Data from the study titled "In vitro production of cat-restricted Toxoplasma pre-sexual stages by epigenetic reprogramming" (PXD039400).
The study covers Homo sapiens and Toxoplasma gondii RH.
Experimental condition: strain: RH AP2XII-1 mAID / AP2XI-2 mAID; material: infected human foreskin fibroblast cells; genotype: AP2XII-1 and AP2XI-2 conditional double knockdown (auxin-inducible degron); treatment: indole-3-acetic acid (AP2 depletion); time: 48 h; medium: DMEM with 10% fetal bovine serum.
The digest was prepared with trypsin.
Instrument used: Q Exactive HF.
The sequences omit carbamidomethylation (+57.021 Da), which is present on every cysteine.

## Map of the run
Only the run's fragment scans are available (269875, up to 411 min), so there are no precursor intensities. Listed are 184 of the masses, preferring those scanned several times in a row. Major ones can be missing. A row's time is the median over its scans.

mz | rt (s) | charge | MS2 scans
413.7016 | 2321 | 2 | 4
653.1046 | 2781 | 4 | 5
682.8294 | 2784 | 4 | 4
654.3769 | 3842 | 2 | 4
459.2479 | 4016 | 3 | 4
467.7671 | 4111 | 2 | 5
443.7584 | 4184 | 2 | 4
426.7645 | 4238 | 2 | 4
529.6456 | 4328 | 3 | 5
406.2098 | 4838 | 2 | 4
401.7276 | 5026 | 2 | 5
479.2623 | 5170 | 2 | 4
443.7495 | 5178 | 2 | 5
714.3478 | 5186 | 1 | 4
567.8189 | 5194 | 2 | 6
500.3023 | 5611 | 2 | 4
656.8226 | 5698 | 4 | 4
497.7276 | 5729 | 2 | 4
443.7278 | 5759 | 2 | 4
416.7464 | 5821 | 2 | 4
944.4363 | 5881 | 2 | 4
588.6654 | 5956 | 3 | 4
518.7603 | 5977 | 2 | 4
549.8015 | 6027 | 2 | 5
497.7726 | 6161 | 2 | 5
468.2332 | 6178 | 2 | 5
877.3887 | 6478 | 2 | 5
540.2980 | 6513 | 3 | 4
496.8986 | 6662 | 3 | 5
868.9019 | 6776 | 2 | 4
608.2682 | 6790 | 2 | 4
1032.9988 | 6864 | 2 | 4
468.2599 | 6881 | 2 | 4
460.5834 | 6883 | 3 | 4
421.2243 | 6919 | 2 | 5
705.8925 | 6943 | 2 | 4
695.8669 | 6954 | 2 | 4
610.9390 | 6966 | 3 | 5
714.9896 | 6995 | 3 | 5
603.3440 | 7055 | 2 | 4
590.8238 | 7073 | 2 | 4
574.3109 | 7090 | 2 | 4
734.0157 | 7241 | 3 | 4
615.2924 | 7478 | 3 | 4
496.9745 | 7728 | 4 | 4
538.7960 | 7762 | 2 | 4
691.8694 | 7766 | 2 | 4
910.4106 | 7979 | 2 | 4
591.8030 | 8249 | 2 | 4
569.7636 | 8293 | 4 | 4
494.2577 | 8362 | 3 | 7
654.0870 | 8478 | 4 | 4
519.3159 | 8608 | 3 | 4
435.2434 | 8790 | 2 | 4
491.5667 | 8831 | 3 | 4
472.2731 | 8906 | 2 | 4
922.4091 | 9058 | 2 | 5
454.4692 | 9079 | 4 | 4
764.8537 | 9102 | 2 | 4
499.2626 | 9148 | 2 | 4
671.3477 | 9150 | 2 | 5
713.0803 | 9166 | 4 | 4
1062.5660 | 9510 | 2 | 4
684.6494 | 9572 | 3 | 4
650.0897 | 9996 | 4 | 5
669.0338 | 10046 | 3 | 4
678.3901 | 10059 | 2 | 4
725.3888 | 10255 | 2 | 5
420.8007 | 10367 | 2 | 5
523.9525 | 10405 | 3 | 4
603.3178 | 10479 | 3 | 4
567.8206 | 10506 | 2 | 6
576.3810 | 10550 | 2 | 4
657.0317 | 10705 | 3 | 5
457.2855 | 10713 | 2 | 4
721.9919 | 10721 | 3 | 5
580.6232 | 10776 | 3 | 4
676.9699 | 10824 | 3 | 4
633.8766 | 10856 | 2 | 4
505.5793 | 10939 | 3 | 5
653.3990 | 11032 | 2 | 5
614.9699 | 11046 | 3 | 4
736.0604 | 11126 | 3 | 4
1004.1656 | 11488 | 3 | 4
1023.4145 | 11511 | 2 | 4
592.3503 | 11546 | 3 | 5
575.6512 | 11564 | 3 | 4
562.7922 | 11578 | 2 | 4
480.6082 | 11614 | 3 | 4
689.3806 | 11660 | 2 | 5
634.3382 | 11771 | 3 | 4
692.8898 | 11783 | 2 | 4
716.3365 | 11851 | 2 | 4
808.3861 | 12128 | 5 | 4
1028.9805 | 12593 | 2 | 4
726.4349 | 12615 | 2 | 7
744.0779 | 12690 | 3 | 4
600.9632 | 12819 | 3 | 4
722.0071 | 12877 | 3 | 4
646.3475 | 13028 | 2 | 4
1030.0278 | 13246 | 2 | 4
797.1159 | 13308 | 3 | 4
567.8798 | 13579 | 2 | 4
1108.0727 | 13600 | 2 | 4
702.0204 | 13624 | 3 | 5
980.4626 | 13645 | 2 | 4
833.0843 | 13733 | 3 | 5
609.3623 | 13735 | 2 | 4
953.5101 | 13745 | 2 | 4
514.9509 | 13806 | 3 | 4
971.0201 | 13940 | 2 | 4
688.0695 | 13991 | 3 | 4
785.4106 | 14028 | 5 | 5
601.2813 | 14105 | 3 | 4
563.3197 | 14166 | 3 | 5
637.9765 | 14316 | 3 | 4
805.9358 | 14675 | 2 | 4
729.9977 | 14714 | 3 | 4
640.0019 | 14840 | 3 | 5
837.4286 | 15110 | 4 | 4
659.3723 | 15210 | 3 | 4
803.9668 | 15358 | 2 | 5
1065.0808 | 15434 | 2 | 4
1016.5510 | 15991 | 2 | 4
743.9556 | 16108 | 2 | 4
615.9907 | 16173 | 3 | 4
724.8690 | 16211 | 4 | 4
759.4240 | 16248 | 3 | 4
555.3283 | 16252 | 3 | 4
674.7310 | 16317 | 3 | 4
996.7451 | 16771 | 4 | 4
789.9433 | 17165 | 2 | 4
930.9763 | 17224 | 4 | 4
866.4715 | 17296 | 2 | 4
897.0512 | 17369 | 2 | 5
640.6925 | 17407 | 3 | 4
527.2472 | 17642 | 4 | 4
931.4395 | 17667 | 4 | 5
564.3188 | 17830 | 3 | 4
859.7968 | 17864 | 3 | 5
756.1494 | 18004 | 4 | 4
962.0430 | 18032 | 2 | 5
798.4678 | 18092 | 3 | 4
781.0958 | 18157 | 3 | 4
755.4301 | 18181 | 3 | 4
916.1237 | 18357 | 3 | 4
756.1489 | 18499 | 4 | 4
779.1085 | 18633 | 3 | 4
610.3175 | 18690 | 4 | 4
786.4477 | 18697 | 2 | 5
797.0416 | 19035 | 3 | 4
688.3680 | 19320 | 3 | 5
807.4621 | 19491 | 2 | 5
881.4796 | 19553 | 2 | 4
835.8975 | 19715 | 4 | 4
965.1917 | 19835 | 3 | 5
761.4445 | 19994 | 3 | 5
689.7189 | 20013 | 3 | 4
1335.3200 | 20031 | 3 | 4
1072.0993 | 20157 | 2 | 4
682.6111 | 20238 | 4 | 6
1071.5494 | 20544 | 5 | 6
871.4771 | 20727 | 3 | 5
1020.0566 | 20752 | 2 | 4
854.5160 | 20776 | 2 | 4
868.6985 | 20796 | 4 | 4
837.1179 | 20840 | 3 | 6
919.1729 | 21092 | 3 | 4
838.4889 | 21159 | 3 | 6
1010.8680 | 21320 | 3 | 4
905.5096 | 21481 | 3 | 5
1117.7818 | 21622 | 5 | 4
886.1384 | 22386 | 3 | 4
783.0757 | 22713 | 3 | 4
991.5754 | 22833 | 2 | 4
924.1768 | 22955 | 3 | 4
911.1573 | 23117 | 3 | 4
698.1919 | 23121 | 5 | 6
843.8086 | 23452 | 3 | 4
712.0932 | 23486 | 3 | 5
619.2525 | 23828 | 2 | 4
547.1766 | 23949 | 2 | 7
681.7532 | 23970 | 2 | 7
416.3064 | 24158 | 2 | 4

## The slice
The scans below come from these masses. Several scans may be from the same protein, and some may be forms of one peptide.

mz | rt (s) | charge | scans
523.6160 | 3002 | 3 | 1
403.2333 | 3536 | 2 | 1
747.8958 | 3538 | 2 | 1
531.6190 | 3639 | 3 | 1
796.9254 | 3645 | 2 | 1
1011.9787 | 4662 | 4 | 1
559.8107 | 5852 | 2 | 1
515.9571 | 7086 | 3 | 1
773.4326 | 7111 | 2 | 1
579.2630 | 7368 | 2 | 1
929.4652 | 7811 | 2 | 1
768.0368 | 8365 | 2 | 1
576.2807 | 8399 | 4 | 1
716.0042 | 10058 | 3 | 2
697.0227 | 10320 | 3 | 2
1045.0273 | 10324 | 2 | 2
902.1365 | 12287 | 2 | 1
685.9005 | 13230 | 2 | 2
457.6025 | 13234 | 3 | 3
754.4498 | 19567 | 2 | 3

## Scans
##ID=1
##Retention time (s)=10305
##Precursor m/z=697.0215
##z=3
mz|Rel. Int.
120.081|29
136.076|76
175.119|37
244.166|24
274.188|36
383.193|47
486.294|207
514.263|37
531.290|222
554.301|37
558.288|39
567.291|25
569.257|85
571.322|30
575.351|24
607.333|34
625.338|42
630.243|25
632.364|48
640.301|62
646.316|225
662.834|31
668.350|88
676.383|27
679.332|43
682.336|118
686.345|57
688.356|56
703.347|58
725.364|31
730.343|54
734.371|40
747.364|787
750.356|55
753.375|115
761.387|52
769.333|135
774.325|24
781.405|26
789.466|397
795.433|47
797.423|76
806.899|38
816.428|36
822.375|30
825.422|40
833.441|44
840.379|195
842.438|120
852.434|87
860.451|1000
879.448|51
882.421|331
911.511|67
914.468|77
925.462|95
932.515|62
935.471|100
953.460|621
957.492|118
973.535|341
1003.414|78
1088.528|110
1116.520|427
Fragment ions:
- 175.119: y1
- 274.188: y2
- 531.290: y4
- 646.316: y5
- 747.364: y6
- 860.451: y7
- 973.535: y8
- 682.336: b7
- 753.375: b8
- 882.421: b9
- 953.460: b10
- 1116.520: b11
- 514.263: y4-NH3
- 730.343: y6-NH3
- 842.438: y7-H2O
- 925.462: a10
- 1088.528: a11
- 383.193: int. PLGD
- 569.257: int. PLGDGE
- 136.076: imm. Y
Best match: IPLGDGEAEAYILTDQEVR (99%)
Source protein: HTH La-type RNA-binding domain-containing protein (TGRH88_082300, A0A7J6K4M3, Toxoplasma gondii)

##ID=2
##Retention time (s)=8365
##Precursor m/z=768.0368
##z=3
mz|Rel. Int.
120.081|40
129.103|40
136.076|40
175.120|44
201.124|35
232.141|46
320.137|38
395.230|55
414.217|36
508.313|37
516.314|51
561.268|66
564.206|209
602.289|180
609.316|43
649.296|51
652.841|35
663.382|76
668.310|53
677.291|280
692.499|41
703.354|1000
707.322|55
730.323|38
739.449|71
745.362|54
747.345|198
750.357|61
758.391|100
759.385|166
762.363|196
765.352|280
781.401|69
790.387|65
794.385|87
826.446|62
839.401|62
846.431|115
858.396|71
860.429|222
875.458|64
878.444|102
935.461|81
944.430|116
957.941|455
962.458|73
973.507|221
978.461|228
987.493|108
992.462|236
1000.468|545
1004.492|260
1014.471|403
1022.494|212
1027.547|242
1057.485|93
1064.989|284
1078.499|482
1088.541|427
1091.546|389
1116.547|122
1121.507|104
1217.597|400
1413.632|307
Fragment ions:
- 1004.492: y8
- 602.289: b4
- 765.352: b5
- 878.444: b6
- 935.461: b7
- 1022.494: b8
- 1413.632: b11
- 707.322: b11++
- 957.941: b15++
- 1014.471: b16++
- 1078.499: b17++
- 129.103: y1-H2O
- 1064.989: y17-NH3++
- 747.345: b5-H2O
- 860.429: b6-H2O
- 762.363: precursor-NH3+++
- 120.081: imm. F
- 136.076: imm. Y
Best match: RCWVYLGSFEDDRETLQK (99%)
Source protein: HTH La-type RNA-binding domain-containing protein (TGRH88_082300, A0A7J6K4M3, Toxoplasma gondii)

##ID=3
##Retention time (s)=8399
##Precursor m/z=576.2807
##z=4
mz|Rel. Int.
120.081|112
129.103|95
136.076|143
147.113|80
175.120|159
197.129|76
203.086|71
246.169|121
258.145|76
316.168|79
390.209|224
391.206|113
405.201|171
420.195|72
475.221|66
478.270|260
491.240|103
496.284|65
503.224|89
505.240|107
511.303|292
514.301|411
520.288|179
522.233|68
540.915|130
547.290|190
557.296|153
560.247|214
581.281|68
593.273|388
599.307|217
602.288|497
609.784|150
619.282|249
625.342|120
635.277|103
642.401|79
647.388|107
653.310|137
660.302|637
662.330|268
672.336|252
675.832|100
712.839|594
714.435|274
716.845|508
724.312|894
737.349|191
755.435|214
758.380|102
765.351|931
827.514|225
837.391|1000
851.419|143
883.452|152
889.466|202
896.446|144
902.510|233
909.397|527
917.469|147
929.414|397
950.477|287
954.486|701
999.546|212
Fragment ions:
- 147.113: y1
- 712.839: y12++
- 503.224: b3
- 602.288: b4
- 765.351: b5
- 129.103: y1-H2O
- 258.145: y2-NH3
- 475.221: a3
- 120.081: imm. F
- 136.076: imm. Y
Best match: RCWVYLGSFEDDRETLQK (90%)
Source protein: HTH La-type RNA-binding domain-containing protein (TGRH88_082300, A0A7J6K4M3, Toxoplasma gondii)
Apparently also in the isolation window: MALLMAEMSR, 2+, precursor 576.78. Ions: y1 175.120, b2 203.086, b3 316.168, y4 522.233, y5 593.273, y6 724.312, y8 950.477

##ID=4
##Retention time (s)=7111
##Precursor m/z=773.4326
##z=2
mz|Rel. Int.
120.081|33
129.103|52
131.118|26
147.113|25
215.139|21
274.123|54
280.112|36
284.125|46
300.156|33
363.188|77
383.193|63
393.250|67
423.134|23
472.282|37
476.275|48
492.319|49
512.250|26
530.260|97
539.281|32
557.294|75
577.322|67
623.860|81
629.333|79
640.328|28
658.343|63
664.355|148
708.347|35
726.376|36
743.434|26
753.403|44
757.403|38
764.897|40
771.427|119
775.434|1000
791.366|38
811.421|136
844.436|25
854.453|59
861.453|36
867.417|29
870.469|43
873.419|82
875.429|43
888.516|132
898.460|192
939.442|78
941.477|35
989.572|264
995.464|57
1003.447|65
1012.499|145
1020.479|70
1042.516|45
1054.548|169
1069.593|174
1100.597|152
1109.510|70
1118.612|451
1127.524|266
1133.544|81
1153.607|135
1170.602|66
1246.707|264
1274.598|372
Fragment ions:
- 147.113: y1
- 393.250: y3
- 492.319: y4
- 775.434: y7
- 888.516: y8
- 989.572: y9
- 1118.612: y10
- 1246.707: y11
- 623.860: y11++
- 300.156: b3
- 557.294: b5
- 658.343: b6
- 771.427: b7
- 1054.548: b10
- 1153.607: b11
- 129.103: y1-H2O
- 1100.597: y10-H2O
- 539.281: b5-H2O
- 640.328: b6-H2O
- 743.434: a7
- 215.139: int. TL
- 284.125: int. PGE
- 383.193: int. PGEV
- 530.260: int. PGEVF
- 629.333: int. PGEVFV
- 120.081: imm. F
Best match: DAIKETLPGEVFVK (99%)
Source protein: HTH La-type RNA-binding domain-containing protein (TGRH88_082300, A0A7J6K4M3, Toxoplasma gondii)

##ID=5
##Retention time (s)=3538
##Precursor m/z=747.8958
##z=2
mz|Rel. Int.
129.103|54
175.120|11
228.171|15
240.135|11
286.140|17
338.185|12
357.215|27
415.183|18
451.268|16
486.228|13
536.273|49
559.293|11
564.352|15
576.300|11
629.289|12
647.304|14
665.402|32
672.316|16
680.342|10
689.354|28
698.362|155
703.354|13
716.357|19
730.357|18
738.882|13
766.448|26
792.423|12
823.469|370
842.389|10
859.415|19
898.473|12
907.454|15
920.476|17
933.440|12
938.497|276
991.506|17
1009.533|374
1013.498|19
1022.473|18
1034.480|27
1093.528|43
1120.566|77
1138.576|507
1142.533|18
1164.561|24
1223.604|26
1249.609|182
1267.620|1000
Fragment ions:
- 175.120: y1
- 338.185: y2
- 451.268: y3
- 564.352: y4
- 665.402: y5
- 766.448: y6
- 823.469: y7
- 938.497: y8
- 1009.533: y9
- 1138.576: y10
- 1267.620: y11
- 698.362: y12++
- 228.171: b2
- 357.215: b3
- 672.316: b6
- 1120.566: y10-H2O
- 1249.609: y11-H2O
- 689.354: y12-H2O++
Best match: VKEEADGTTLLYR (99%)
Source protein: HTH La-type RNA-binding domain-containing protein (TGRH88_082300, A0A7J6K4M3, Toxoplasma gondii)
Apparently also in the isolation window: KLGEMWNNTAADDKQPYEK, 3+, precursor 746.69. Ions: y4 536.273, b5 559.293, y6 792.423, b7 859.415, y7 907.454, y10 1164.561

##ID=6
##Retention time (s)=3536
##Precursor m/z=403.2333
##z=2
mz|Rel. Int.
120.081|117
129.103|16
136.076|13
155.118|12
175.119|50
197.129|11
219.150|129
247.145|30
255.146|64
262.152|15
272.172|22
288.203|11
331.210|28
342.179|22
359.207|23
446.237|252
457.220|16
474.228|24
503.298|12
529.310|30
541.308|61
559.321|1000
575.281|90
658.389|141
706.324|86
Fragment ions:
- 175.119: y1
- 272.172: y2
- 359.207: y3
- 446.237: y4
- 559.321: y5
- 658.389: y6
- 247.145: b2
- 255.146: y2-NH3
- 342.179: y3-NH3
- 541.308: y5-H2O
- 219.150: a2
- 120.081: imm. F
Best match: FVLSSPR (99%)
Source protein: HTH La-type RNA-binding domain-containing protein (TGRH88_082300, A0A7J6K4M3, Toxoplasma gondii)

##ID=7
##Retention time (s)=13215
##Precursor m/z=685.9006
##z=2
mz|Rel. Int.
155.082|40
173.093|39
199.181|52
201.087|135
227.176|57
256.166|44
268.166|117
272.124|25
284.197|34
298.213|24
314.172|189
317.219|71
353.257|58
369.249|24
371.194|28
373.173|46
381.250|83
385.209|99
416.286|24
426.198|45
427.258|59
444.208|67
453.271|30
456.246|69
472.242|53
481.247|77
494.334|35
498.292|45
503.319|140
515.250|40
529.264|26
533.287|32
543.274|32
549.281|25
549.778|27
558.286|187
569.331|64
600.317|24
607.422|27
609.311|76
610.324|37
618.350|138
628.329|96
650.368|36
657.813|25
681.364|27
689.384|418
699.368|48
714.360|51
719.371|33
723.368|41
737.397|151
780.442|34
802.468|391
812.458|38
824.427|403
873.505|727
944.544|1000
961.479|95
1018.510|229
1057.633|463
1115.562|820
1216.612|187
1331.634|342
Fragment ions:
- 317.219: y3
- 416.286: y4
- 503.319: y5
- 618.350: y6
- 689.384: y7
- 802.468: y8
- 873.505: y9
- 944.544: y10
- 1057.633: y11
- 201.087: b2
- 314.172: b3
- 427.258: b4
- 498.292: b5
- 569.331: b6
- 173.093: a2
- 199.181: int. IL-CO
- 227.176: int. IL
- 256.166: int. LAA
- 298.213: int. ILA
- 369.249: int. ILAA
- 371.194: int. AIAD
- 373.173: int. ADSV
Best match: AEILAAIADSVAVK (99%)
Source protein: HTH La-type RNA-binding domain-containing protein (TGRH88_082300, A0A7J6K4M3, Toxoplasma gondii)
Apparently also in the isolation window: LPGLLIIDTPGHSSFTNLR, 3+, precursor 684.38. Ions: b3 268.166, b4 381.250, b5 494.334, b6 607.422, y5 650.368, y6 737.397, y7 824.427, y9 1018.510, y10 1115.562, y11 1216.612, y12 1331.634

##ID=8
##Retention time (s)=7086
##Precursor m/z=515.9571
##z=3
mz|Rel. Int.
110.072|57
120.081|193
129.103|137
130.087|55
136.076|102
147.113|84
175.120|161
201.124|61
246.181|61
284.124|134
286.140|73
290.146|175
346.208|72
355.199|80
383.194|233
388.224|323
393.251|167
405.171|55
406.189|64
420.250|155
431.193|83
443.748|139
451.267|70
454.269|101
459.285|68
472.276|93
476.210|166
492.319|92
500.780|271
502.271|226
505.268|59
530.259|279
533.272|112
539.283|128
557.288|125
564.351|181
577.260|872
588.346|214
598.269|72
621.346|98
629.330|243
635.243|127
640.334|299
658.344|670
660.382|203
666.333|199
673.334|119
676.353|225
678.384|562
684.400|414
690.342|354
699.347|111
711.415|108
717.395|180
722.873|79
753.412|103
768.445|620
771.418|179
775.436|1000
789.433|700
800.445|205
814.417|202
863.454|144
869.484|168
The same neutral mass as scan 4, in a different charge state and at about the same time. Recurring here: scan 4's b5, b6, y1, y3, y4 and y7.
Fragment ions:
- 147.113: y1
- 246.181: y2
- 393.251: y3
- 492.319: y4
- 678.384: y6
- 775.436: y7
- 388.224: y7++
- 557.288: b5
- 658.344: b6
- 129.103: y1-H2O
- 130.087: y1-NH3
- 539.283: b5-H2O
- 640.334: b6-H2O
- 753.412: b7-H2O
- 284.124: int. PGE
- 286.140: int. GEV
- 383.194: int. PGEV
- 472.276: int. IKET
- 530.259: int. PGEVF
- 629.330: int. PGEVFV
- 120.081: imm. F
Best match: DAIKETLPGEVFVK (99%)
Source protein: HTH La-type RNA-binding domain-containing protein (TGRH88_082300, A0A7J6K4M3, Toxoplasma gondii)

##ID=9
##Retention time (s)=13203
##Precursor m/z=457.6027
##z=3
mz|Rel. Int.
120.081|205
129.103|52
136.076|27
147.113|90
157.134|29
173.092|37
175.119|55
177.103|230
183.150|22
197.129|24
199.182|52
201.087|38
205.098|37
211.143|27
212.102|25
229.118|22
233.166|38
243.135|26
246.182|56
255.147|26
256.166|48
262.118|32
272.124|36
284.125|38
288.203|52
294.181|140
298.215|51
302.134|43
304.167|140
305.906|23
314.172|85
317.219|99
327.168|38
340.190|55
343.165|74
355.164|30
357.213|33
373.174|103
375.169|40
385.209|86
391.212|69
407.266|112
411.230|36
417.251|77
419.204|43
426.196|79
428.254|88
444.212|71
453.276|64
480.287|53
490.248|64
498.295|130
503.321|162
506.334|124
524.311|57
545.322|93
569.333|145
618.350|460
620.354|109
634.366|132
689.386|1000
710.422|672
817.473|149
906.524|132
The same neutral mass as scan 7, at another charge and at about the same time. The peaks in common include that scan's b2, b3, b5, b6, y3, y5, y6 and y7.
Fragment ions:
- 147.113: y1
- 246.182: y2
- 317.219: y3
- 503.321: y5
- 618.350: y6
- 689.386: y7
- 201.087: b2
- 314.172: b3
- 498.295: b5
- 569.333: b6
- 129.103: y1-H2O
- 428.254: y9-H2O++
- 480.287: b5-H2O
- 173.092: a2
- 256.166: int. LAA
- 284.125: int. DSV-H2O
- 298.215: int. ILA
- 302.134: int. DSV
- 357.213: int. SVAV
- 373.174: int. ADSV
Best match: AEILAAIADSVAVK (99%)
Source protein: HTH La-type RNA-binding domain-containing protein (TGRH88_082300, A0A7J6K4M3, Toxoplasma gondii)

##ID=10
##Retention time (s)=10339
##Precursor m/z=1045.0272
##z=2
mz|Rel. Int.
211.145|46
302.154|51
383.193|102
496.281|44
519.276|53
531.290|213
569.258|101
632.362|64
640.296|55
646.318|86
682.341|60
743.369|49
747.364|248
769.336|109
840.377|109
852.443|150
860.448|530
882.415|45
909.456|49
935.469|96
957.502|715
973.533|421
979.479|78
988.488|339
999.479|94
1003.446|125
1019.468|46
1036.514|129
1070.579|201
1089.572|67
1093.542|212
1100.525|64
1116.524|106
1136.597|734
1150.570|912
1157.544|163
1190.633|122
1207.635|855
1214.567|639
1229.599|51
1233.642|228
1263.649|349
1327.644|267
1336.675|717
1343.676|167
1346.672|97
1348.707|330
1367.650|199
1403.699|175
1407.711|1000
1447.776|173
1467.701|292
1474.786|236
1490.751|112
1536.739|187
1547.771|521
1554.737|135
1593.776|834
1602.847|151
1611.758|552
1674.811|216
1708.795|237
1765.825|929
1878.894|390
The same neutral mass as scan 1, at another charge. Recurring here: scan 1's b7, b9, b11, y4, y5, y6, y7 and y8.
Fragment ions:
- 531.290: y4
- 646.318: y5
- 747.364: y6
- 860.448: y7
- 973.533: y8
- 1136.597: y9
- 1207.635: y10
- 1336.675: y11
- 1407.711: y12
- 1593.776: y14
- 1708.795: y15
- 1765.825: y16
- 1878.894: y17
- 988.488: y18++
- 211.145: b2
- 496.281: b5
- 682.341: b7
- 882.415: b9
- 1116.524: b11
- 1229.599: b12
- 979.479: y18-H2O++
- 1036.514: precursor-NH3++
- 383.193: int. PLGD
- 569.258: int. PLGDGE
Best match: IPLGDGEAEAYILTDQEVR (99%)
Source protein: HTH La-type RNA-binding domain-containing protein (TGRH88_082300, A0A7J6K4M3, Toxoplasma gondii)
Apparently also in the isolation window: VAMIGSGM(ox)IGGTM(ox)GYLCALR, 2+, precursor 1045.50. Ions: b3 302.154, y7 852.443, y8 999.479, y9 1100.525, y10 1157.544, y11 1214.567, y12 1327.644

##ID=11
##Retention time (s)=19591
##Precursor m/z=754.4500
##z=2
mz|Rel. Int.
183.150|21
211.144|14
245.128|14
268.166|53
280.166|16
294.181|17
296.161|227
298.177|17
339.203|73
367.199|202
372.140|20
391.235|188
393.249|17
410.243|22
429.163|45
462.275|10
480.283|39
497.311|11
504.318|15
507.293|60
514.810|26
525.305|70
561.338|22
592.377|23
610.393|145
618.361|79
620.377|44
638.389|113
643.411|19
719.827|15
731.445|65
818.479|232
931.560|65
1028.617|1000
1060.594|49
Fragment ions:
- 294.181: y2
- 391.235: y3
- 504.318: y4
- 561.338: y5
- 618.361: y6
- 731.445: y7
- 818.479: y8
- 931.560: y9
- 1028.617: y10
- 514.810: y10++
- 296.161: b3
- 367.199: b4
- 480.283: b5
- 462.275: b5-H2O
- 268.166: a3
- 339.203: a4
- 183.150: int. LP-CO
- 211.144: int. LP
- 245.128: int. PF
- 280.166: int. PLS-H2O
- 298.177: int. PLS
- 525.305: int. PLSLGG
Best match: (pyro)-QLAALPLSLGGIPFK (99%)
Source protein: HTH La-type RNA-binding domain-containing protein (TGRH88_082300, A0A7J6K4M3, Toxoplasma gondii)

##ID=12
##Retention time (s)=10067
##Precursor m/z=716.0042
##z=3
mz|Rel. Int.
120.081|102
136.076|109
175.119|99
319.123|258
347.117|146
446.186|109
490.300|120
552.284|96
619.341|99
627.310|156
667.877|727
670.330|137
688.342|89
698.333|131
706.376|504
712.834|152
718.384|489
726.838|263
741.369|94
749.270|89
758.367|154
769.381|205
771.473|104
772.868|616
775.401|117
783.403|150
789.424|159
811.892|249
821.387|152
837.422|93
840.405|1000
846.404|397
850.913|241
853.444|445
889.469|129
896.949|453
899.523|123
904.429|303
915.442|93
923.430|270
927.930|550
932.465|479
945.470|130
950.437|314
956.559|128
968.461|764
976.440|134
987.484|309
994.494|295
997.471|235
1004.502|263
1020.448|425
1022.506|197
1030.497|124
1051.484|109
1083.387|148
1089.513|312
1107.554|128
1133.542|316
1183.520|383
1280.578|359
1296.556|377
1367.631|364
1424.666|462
Compared with scan 3, this peptide measures about 156.10 Da lighter. Recurring here: that scan's y12++. Moved by the same mass: that scan's b3 to 347.117 (b2 here), b4 to 446.186 (b3 here).
Fragment ions:
- 889.469: y7
- 1004.502: y8
- 1133.542: y9
- 1367.631: y11
- 1424.666: y12
- 712.834: y12++
- 769.381: y13++
- 850.913: y14++
- 347.117: b2
- 446.186: b3
- 987.484: y8-NH3
- 319.123: a2
- 120.081: imm. F
- 136.076: imm. Y
Best match: CWVYLGSFEDDRETLQK (99%)
Source protein: HTH La-type RNA-binding domain-containing protein (TGRH88_082300, A0A7J6K4M3, Toxoplasma gondii)

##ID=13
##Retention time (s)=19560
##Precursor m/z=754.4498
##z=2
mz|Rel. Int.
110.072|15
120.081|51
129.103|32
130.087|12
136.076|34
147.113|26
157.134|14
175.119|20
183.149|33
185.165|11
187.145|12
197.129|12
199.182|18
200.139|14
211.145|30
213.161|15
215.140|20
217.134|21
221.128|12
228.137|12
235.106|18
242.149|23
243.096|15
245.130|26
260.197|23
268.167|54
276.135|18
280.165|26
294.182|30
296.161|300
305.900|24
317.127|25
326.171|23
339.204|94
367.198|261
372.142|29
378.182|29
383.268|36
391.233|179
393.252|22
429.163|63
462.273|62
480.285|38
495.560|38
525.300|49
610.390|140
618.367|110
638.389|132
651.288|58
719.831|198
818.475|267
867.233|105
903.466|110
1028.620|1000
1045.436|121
The same precursor as scan 11. The peaks in common include that scan's b3, b4, b5, y2, y3, y6, y8 and y10.
Fragment ions:
- 147.113: y1
- 294.182: y2
- 391.233: y3
- 618.367: y6
- 818.475: y8
- 1028.620: y10
- 296.161: b3
- 367.198: b4
- 480.285: b5
- 129.103: y1-H2O
- 130.087: y1-NH3
- 462.273: b5-H2O
- 197.129: a2
- 268.167: a3
- 339.204: a4
- 183.149: int. LP-CO
- 211.145: int. LP
- 217.134: int. PF-CO
- 228.137: int. LGG
- 245.130: int. PF
- 120.081: imm. F
Best match: (pyro)-QLAALPLSLGGIPFK (99%)
Source protein: HTH La-type RNA-binding domain-containing protein (TGRH88_082300, A0A7J6K4M3, Toxoplasma gondii)

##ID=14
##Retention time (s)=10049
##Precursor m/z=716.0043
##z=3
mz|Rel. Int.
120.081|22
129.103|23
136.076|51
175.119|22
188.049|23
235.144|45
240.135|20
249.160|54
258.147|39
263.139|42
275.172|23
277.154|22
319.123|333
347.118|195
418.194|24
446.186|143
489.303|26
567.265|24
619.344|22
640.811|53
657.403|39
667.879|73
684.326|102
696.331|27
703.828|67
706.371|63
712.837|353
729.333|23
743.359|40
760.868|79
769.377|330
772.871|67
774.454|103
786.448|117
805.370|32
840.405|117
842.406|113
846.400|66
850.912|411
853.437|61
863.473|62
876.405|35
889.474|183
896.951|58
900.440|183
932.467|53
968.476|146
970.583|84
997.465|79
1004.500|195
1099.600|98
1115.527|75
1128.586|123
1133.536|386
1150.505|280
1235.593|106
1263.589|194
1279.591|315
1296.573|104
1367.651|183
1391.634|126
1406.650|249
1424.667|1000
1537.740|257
Same precursor as scan 12 and at about the same time. Recurring here: scan 12's y7, y8, y9, y11, y12, y12++, y13++ and y14++.
Fragment ions:
- 275.172: y2
- 489.303: y4
- 774.454: y6
- 889.474: y7
- 1004.500: y8
- 1133.536: y9
- 640.811: y10++
- 1367.651: y11
- 684.326: y11++
- 1424.667: y12
- 712.837: y12++
- 1537.740: y13
- 769.377: y13++
- 850.912: y14++
- 900.440: y15++
- 347.118: b2
- 446.186: b3
- 129.103: y1-H2O
- 258.147: y2-NH3
- 1115.527: y9-H2O
- 1263.589: y10-NH3
- 1406.650: y12-H2O
- 703.828: y12-H2O++
- 760.868: y13-NH3++
- 842.406: y14-NH3++
- 319.123: a2
- 418.194: a3
- 235.144: int. VY-CO
- 249.160: int. YL-CO
- 263.139: int. VY
- 277.154: int. YL
- 120.081: imm. F
- 136.076: imm. Y
Best match: CWVYLGSFEDDRETLQK (99%)
Source protein: HTH La-type RNA-binding domain-containing protein (TGRH88_082300, A0A7J6K4M3, Toxoplasma gondii)

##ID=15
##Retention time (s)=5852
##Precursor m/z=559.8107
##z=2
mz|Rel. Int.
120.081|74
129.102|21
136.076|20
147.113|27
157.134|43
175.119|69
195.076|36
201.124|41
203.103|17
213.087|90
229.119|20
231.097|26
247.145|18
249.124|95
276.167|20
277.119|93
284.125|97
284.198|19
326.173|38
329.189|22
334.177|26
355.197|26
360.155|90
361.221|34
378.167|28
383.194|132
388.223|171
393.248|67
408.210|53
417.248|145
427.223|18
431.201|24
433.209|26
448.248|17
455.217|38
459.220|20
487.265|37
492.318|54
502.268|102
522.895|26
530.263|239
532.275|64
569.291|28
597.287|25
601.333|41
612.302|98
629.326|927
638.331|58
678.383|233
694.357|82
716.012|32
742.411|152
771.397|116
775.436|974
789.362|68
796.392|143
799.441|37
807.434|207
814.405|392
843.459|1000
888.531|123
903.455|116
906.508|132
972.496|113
Relative to scan 8, this peptide measures about 427.24 Da lighter. The peaks in common include that scan's y1, y3, y4, y6, y7 and y7++. Moved by the same mass: that scan's b6 to 231.097 (b2 here).
Fragment ions:
- 147.113: y1
- 393.248: y3
- 492.318: y4
- 678.383: y6
- 775.436: y7
- 388.223: y7++
- 888.531: y8
- 231.097: b2
- 972.496: b9
- 129.102: y1-H2O
- 213.087: b2-H2O
- 326.173: b3-H2O
- 203.103: a2
- 284.125: int. PGE
- 383.194: int. PGEV
- 433.209: int. GEVF
- 530.263: int. PGEVF
- 629.326: int. PGEVFV
- 120.081: imm. F
Best match: ETLPGEVFVK (99%)
Source protein: HTH La-type RNA-binding domain-containing protein (TGRH88_082300, A0A7J6K4M3, Toxoplasma gondii)

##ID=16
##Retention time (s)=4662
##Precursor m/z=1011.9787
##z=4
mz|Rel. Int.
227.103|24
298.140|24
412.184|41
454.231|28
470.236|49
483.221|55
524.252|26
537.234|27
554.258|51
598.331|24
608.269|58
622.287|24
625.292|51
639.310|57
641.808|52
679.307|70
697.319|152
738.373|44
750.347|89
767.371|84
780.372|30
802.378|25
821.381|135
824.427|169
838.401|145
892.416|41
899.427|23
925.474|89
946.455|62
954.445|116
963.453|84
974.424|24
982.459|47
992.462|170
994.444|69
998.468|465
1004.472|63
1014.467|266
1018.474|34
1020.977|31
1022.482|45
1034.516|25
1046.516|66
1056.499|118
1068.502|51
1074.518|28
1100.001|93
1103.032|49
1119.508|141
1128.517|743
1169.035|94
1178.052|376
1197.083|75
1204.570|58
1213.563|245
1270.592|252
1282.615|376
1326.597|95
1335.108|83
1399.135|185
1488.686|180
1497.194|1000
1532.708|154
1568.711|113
Fragment ions:
- 470.236: y4
- 598.331: y5
- 824.427: y7
- 925.474: y8
- 1056.499: y9
- 1282.615: y11
- 641.808: y11++
- 899.427: y16++
- 963.453: y17++
- 1020.977: y18++
- 1100.001: y20++
- 1128.517: y21++
- 1178.052: y22++
- 1213.563: y23++
- 1270.592: y24++
- 1399.135: y26++
- 1497.194: y28++
- 998.468: y28+++
- 1532.708: y29++
- 697.319: b7
- 454.231: y8-H2O++
- 954.445: y17-H2O++
- 1119.508: y21-H2O++
- 1169.035: y22-H2O++
- 1204.570: y23-H2O++
- 608.269: b6-H2O
- 679.307: b7-H2O
- 750.347: b8-H2O
- 821.381: b9-H2O
- 892.416: b10-H2O
- 1488.686: b16-NH3
- 227.103: int. PE
- 298.140: int. PEA
- 412.184: int. PEAN
- 483.221: int. PEANA
- 554.258: int. PEANAA
- 639.310: int. PVEQNA
Best match: (ac)-ATPEANAAAAAAPVEQNAVGSADQGKDSQPEMTPEKHEGK (90%)
Source protein: HTH La-type RNA-binding domain-containing protein (TGRH88_082300, A0A7J6K4M3, Toxoplasma gondii)

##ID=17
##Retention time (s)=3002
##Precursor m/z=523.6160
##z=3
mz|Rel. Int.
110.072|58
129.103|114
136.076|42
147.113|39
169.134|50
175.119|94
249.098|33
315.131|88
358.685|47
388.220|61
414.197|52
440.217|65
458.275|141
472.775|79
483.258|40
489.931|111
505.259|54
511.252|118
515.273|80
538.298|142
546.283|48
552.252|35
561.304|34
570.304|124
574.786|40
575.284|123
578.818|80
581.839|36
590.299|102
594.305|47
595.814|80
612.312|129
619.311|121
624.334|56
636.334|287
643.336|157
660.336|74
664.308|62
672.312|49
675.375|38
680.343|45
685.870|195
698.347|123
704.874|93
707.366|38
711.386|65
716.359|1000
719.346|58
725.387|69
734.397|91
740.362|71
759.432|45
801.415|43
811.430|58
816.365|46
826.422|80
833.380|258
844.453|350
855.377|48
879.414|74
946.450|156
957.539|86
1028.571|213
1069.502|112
Fragment ions:
- 147.113: y1
- 505.259: y5
- 619.311: y6
- 716.359: y7
- 358.685: y7++
- 844.453: y8
- 957.539: y9
- 1028.571: y10
- 578.818: y11++
- 636.334: y12++
- 685.870: y13++
- 734.397: y14++
- 489.931: y14+++
- 725.387: b7
- 129.103: y1-H2O
- 698.347: y7-H2O
- 570.304: y11-NH3++
- 315.131: int. DQA
- 414.197: int. VDQA
- 440.217: int. PVDQ
- 511.252: int. PVDQA
- 624.334: int. PVDQAL
Best match: TPVDQALKPNSAAEK (99%)
Source protein: HTH La-type RNA-binding domain-containing protein (TGRH88_082300, A0A7J6K4M3, Toxoplasma gondii)

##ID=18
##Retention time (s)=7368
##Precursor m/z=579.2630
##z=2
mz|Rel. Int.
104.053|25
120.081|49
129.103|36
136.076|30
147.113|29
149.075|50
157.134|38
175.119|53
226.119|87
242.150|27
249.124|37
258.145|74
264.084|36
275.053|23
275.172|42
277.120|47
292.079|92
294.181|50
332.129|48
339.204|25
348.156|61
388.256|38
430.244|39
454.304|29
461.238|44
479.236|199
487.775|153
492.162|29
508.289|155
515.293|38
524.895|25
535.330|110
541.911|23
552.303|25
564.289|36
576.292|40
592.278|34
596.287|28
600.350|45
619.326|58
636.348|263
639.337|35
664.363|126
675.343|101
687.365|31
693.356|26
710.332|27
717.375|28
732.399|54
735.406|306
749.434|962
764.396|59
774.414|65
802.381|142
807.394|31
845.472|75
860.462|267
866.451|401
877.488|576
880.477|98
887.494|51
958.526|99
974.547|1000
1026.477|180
Fragment ions:
- 147.113: y1
- 275.172: y2
- 388.256: y3
- 535.330: y4
- 664.363: y5
- 735.406: y6
- 866.451: y7
- 1026.477: y8
- 292.079: b2
- 129.103: y1-H2O
- 258.145: y2-NH3
- 264.084: a2
- 332.129: int. MAE
- 348.156: int. AEF
- 461.238: int. AEFL
- 492.162: int. CMAE
- 104.053: imm. M
- 120.081: imm. F
Best match: MCMAEFLQK (99%)
Source protein: HTH La-type RNA-binding domain-containing protein (TGRH88_082300, A0A7J6K4M3, Toxoplasma gondii)
Apparently also in the isolation window: AIPQLQGYLR, 2+, precursor 579.84. Ions: y1 175.119, y4 508.289, y5 636.348, y6 749.434, y7 877.488, y8 974.547

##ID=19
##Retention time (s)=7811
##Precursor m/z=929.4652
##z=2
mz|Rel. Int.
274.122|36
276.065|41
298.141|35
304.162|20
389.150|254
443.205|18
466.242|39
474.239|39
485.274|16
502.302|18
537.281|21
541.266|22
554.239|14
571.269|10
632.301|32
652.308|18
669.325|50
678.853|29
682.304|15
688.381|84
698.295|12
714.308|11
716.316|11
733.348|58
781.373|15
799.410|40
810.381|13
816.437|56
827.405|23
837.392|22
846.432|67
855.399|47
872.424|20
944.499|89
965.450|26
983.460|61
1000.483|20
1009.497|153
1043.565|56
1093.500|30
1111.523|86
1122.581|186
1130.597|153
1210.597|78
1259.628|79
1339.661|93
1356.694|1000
Fragment ions:
- 502.302: y4
- 688.381: y5
- 816.437: y6
- 944.499: y7
- 1043.565: y8
- 1130.597: y9
- 1356.694: y11
- 678.853: y11++
- 274.122: b2
- 389.150: b3
- 485.274: y4-NH3
- 799.410: y6-NH3
- 1339.661: y11-NH3
- 276.065: int. CD
- 443.205: int. QQW
- 541.266: int. PESVQ
- 669.325: int. PESVQQ
Best match: LCDIPESVQQWQQVK (99%)
Source protein: HTH La-type RNA-binding domain-containing protein (TGRH88_082300, A0A7J6K4M3, Toxoplasma gondii)

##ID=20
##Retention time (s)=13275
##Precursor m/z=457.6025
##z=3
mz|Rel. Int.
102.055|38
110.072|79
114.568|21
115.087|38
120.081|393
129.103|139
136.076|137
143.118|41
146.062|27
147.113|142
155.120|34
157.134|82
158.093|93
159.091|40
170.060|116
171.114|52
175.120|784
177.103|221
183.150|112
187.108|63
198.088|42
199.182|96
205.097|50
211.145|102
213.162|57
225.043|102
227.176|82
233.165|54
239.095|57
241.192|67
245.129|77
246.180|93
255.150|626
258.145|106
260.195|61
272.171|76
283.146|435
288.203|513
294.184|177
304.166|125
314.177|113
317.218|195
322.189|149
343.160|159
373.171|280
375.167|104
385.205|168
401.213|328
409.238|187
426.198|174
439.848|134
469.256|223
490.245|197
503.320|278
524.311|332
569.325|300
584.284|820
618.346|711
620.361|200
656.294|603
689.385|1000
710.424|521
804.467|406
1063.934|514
The same precursor as scan 9. Shared peaks include scan 9's b6, y1, y2, y3, y5, y6 and y7.
Fragment ions:
- 147.113: y1
- 246.180: y2
- 317.218: y3
- 503.320: y5
- 618.346: y6
- 689.385: y7
- 569.325: b6
- 129.103: y1-H2O
- 258.145: int. SVA
- 373.171: int. ADSV
- 102.055: imm. E
Best match: AEILAAIADSVAVK (99%)
Source protein: HTH La-type RNA-binding domain-containing protein (TGRH88_082300, A0A7J6K4M3, Toxoplasma gondii)

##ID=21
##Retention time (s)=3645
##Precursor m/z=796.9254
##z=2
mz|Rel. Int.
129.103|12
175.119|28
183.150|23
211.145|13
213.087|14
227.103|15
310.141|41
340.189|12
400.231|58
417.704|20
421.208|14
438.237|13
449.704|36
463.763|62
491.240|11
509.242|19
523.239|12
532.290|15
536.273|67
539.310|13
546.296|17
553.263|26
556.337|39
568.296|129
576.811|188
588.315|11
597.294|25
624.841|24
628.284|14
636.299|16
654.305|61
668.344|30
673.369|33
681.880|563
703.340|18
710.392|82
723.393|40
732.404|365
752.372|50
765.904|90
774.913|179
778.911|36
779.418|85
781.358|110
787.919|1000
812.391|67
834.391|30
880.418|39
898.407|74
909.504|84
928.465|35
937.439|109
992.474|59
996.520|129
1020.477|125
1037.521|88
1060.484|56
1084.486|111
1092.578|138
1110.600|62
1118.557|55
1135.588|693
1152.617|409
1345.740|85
Fragment ions:
- 175.119: y1
- 400.231: y3
- 556.337: y4
- 463.763: y7++
- 1152.617: y9
- 576.811: y9++
- 681.880: y11++
- 732.404: y12++
- 1037.521: b9
- 539.310: y4-NH3
- 668.344: y5-NH3
- 1135.588: y9-NH3
- 568.296: y9-NH3++
- 624.841: y10-NH3++
- 673.369: y11-NH3++
- 723.393: y12-H2O++
- 213.087: b2-H2O
- 310.141: b3-H2O
- 787.919: precursor-H2O++
- 183.150: int. PL-CO
- 211.145: int. PL
- 227.103: int. PE
- 340.189: int. LPE
- 597.294: int. PELQE
Best match: ETPLPELQERPQR (99%)
Source protein: HTH La-type RNA-binding domain-containing protein (TGRH88_082300, A0A7J6K4M3, Toxoplasma gondii)

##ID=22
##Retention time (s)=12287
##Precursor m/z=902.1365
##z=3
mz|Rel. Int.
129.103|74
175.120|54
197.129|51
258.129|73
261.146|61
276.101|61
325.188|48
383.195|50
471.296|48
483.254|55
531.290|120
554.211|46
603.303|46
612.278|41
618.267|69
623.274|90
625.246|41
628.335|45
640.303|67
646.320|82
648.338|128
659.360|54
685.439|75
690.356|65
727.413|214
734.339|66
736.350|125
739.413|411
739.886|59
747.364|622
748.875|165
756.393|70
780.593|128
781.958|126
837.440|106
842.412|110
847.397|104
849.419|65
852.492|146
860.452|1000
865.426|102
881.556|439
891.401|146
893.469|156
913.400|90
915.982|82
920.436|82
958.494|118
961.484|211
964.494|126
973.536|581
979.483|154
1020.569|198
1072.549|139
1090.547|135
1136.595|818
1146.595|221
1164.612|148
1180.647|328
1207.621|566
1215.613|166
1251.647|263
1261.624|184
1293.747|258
Fragment ions:
- 175.120: y1
- 531.290: y4
- 646.320: y5
- 747.364: y6
- 860.452: y7
- 973.536: y8
- 1136.595: y9
- 1207.621: y10
- 276.101: b2
- 727.413: b6
- 648.338: b12++
- 865.426: b16++
- 979.483: y18-H2O++
- 383.195: int. PLGD
Best match: M(ox)QPIKIPLGDGEAEAYILTDQEVR isolated at M+2 (90%)
Source protein: HTH La-type RNA-binding domain-containing protein (TGRH88_082300, A0A7J6K4M3, Toxoplasma gondii)

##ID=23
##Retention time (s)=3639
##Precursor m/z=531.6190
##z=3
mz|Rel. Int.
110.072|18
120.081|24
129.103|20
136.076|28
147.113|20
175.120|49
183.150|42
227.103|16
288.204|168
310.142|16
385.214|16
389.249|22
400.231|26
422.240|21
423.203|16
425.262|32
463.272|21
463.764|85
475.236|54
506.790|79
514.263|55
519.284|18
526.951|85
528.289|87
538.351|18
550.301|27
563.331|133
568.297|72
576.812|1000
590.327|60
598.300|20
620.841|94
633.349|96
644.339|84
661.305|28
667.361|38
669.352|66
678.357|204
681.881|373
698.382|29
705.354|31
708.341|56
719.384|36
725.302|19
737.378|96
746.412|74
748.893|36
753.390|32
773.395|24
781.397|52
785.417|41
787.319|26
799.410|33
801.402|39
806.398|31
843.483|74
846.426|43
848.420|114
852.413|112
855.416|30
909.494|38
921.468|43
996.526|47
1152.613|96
The same neutral mass as scan 21, in a different charge state and at about the same time. The peaks in common include scan 21's y1, y3, y7++, y9, y9++ and y11++.
Fragment ions:
- 175.120: y1
- 400.231: y3
- 463.764: y7++
- 528.289: y8++
- 1152.613: y9
- 576.812: y9++
- 633.349: y10++
- 681.881: y11++
- 667.361: y5-H2O
- 909.494: y7-NH3
- 519.284: y8-H2O++
- 568.297: y9-NH3++
- 310.142: b3-H2O
- 227.103: int. PE
- 753.390: int. PELQER
Best match: ETPLPELQERPQR (99%)
Source protein: HTH La-type RNA-binding domain-containing protein (TGRH88_082300, A0A7J6K4M3, Toxoplasma gondii)

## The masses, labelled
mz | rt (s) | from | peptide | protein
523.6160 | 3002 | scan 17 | TPVDQALKPNSAAEK | HTH La-type RNA-binding domain-containing protein (A0A7J6K4M3)
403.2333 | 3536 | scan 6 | FVLSSPR | HTH La-type RNA-binding domain-containing protein (A0A7J6K4M3)
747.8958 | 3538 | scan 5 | VKEEADGTTLLYR | HTH La-type RNA-binding domain-containing protein (A0A7J6K4M3)
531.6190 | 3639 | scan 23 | ETPLPELQERPQR | HTH La-type RNA-binding domain-containing protein (A0A7J6K4M3)
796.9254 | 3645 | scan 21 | ETPLPELQERPQR | HTH La-type RNA-binding domain-containing protein (A0A7J6K4M3)
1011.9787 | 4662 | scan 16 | (ac)-ATPEANAAAAAAPVEQNAVGSADQGKDSQPEMTPEKHEGK | HTH La-type RNA-binding domain-containing protein (A0A7J6K4M3)
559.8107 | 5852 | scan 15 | ETLPGEVFVK | HTH La-type RNA-binding domain-containing protein (A0A7J6K4M3)
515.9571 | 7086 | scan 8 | DAIKETLPGEVFVK | HTH La-type RNA-binding domain-containing protein (A0A7J6K4M3)
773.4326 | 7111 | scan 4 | DAIKETLPGEVFVK | HTH La-type RNA-binding domain-containing protein (A0A7J6K4M3)
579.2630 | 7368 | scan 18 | MCMAEFLQK | HTH La-type RNA-binding domain-containing protein (A0A7J6K4M3)
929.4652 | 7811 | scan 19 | LCDIPESVQQWQQVK | HTH La-type RNA-binding domain-containing protein (A0A7J6K4M3)
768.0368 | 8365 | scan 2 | RCWVYLGSFEDDRETLQK | HTH La-type RNA-binding domain-containing protein (A0A7J6K4M3)
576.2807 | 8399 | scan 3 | RCWVYLGSFEDDRETLQK | HTH La-type RNA-binding domain-containing protein (A0A7J6K4M3)
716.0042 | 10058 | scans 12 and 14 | CWVYLGSFEDDRETLQK | HTH La-type RNA-binding domain-containing protein (A0A7J6K4M3)
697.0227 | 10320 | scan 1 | IPLGDGEAEAYILTDQEVR | HTH La-type RNA-binding domain-containing protein (A0A7J6K4M3)
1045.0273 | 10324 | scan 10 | IPLGDGEAEAYILTDQEVR | HTH La-type RNA-binding domain-containing protein (A0A7J6K4M3)
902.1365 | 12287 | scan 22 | M(ox)QPIKIPLGDGEAEAYILTDQEVR isolated at M+2 | HTH La-type RNA-binding domain-containing protein (A0A7J6K4M3)
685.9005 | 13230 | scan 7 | AEILAAIADSVAVK | HTH La-type RNA-binding domain-containing protein (A0A7J6K4M3)
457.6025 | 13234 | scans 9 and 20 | AEILAAIADSVAVK | HTH La-type RNA-binding domain-containing protein (A0A7J6K4M3)
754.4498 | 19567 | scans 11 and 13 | (pyro)-QLAALPLSLGGIPFK | HTH La-type RNA-binding domain-containing protein (A0A7J6K4M3)

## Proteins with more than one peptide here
- Scans 1, 2, 3, 4, 5, 6, 7, 8, 9, 10, 11, 12, 13, 14, 15, 16, 17, 18, 19, 20, 21, 22 and 23: 15 peptides of HTH La-type RNA-binding domain-containing protein (TGRH88_082300, A0A7J6K4M3, Toxoplasma gondii). These scans cover residues 2-41, 119-125, 134-173, 206-234, 252-293, 317-331 and 338-361 of its 543 residues.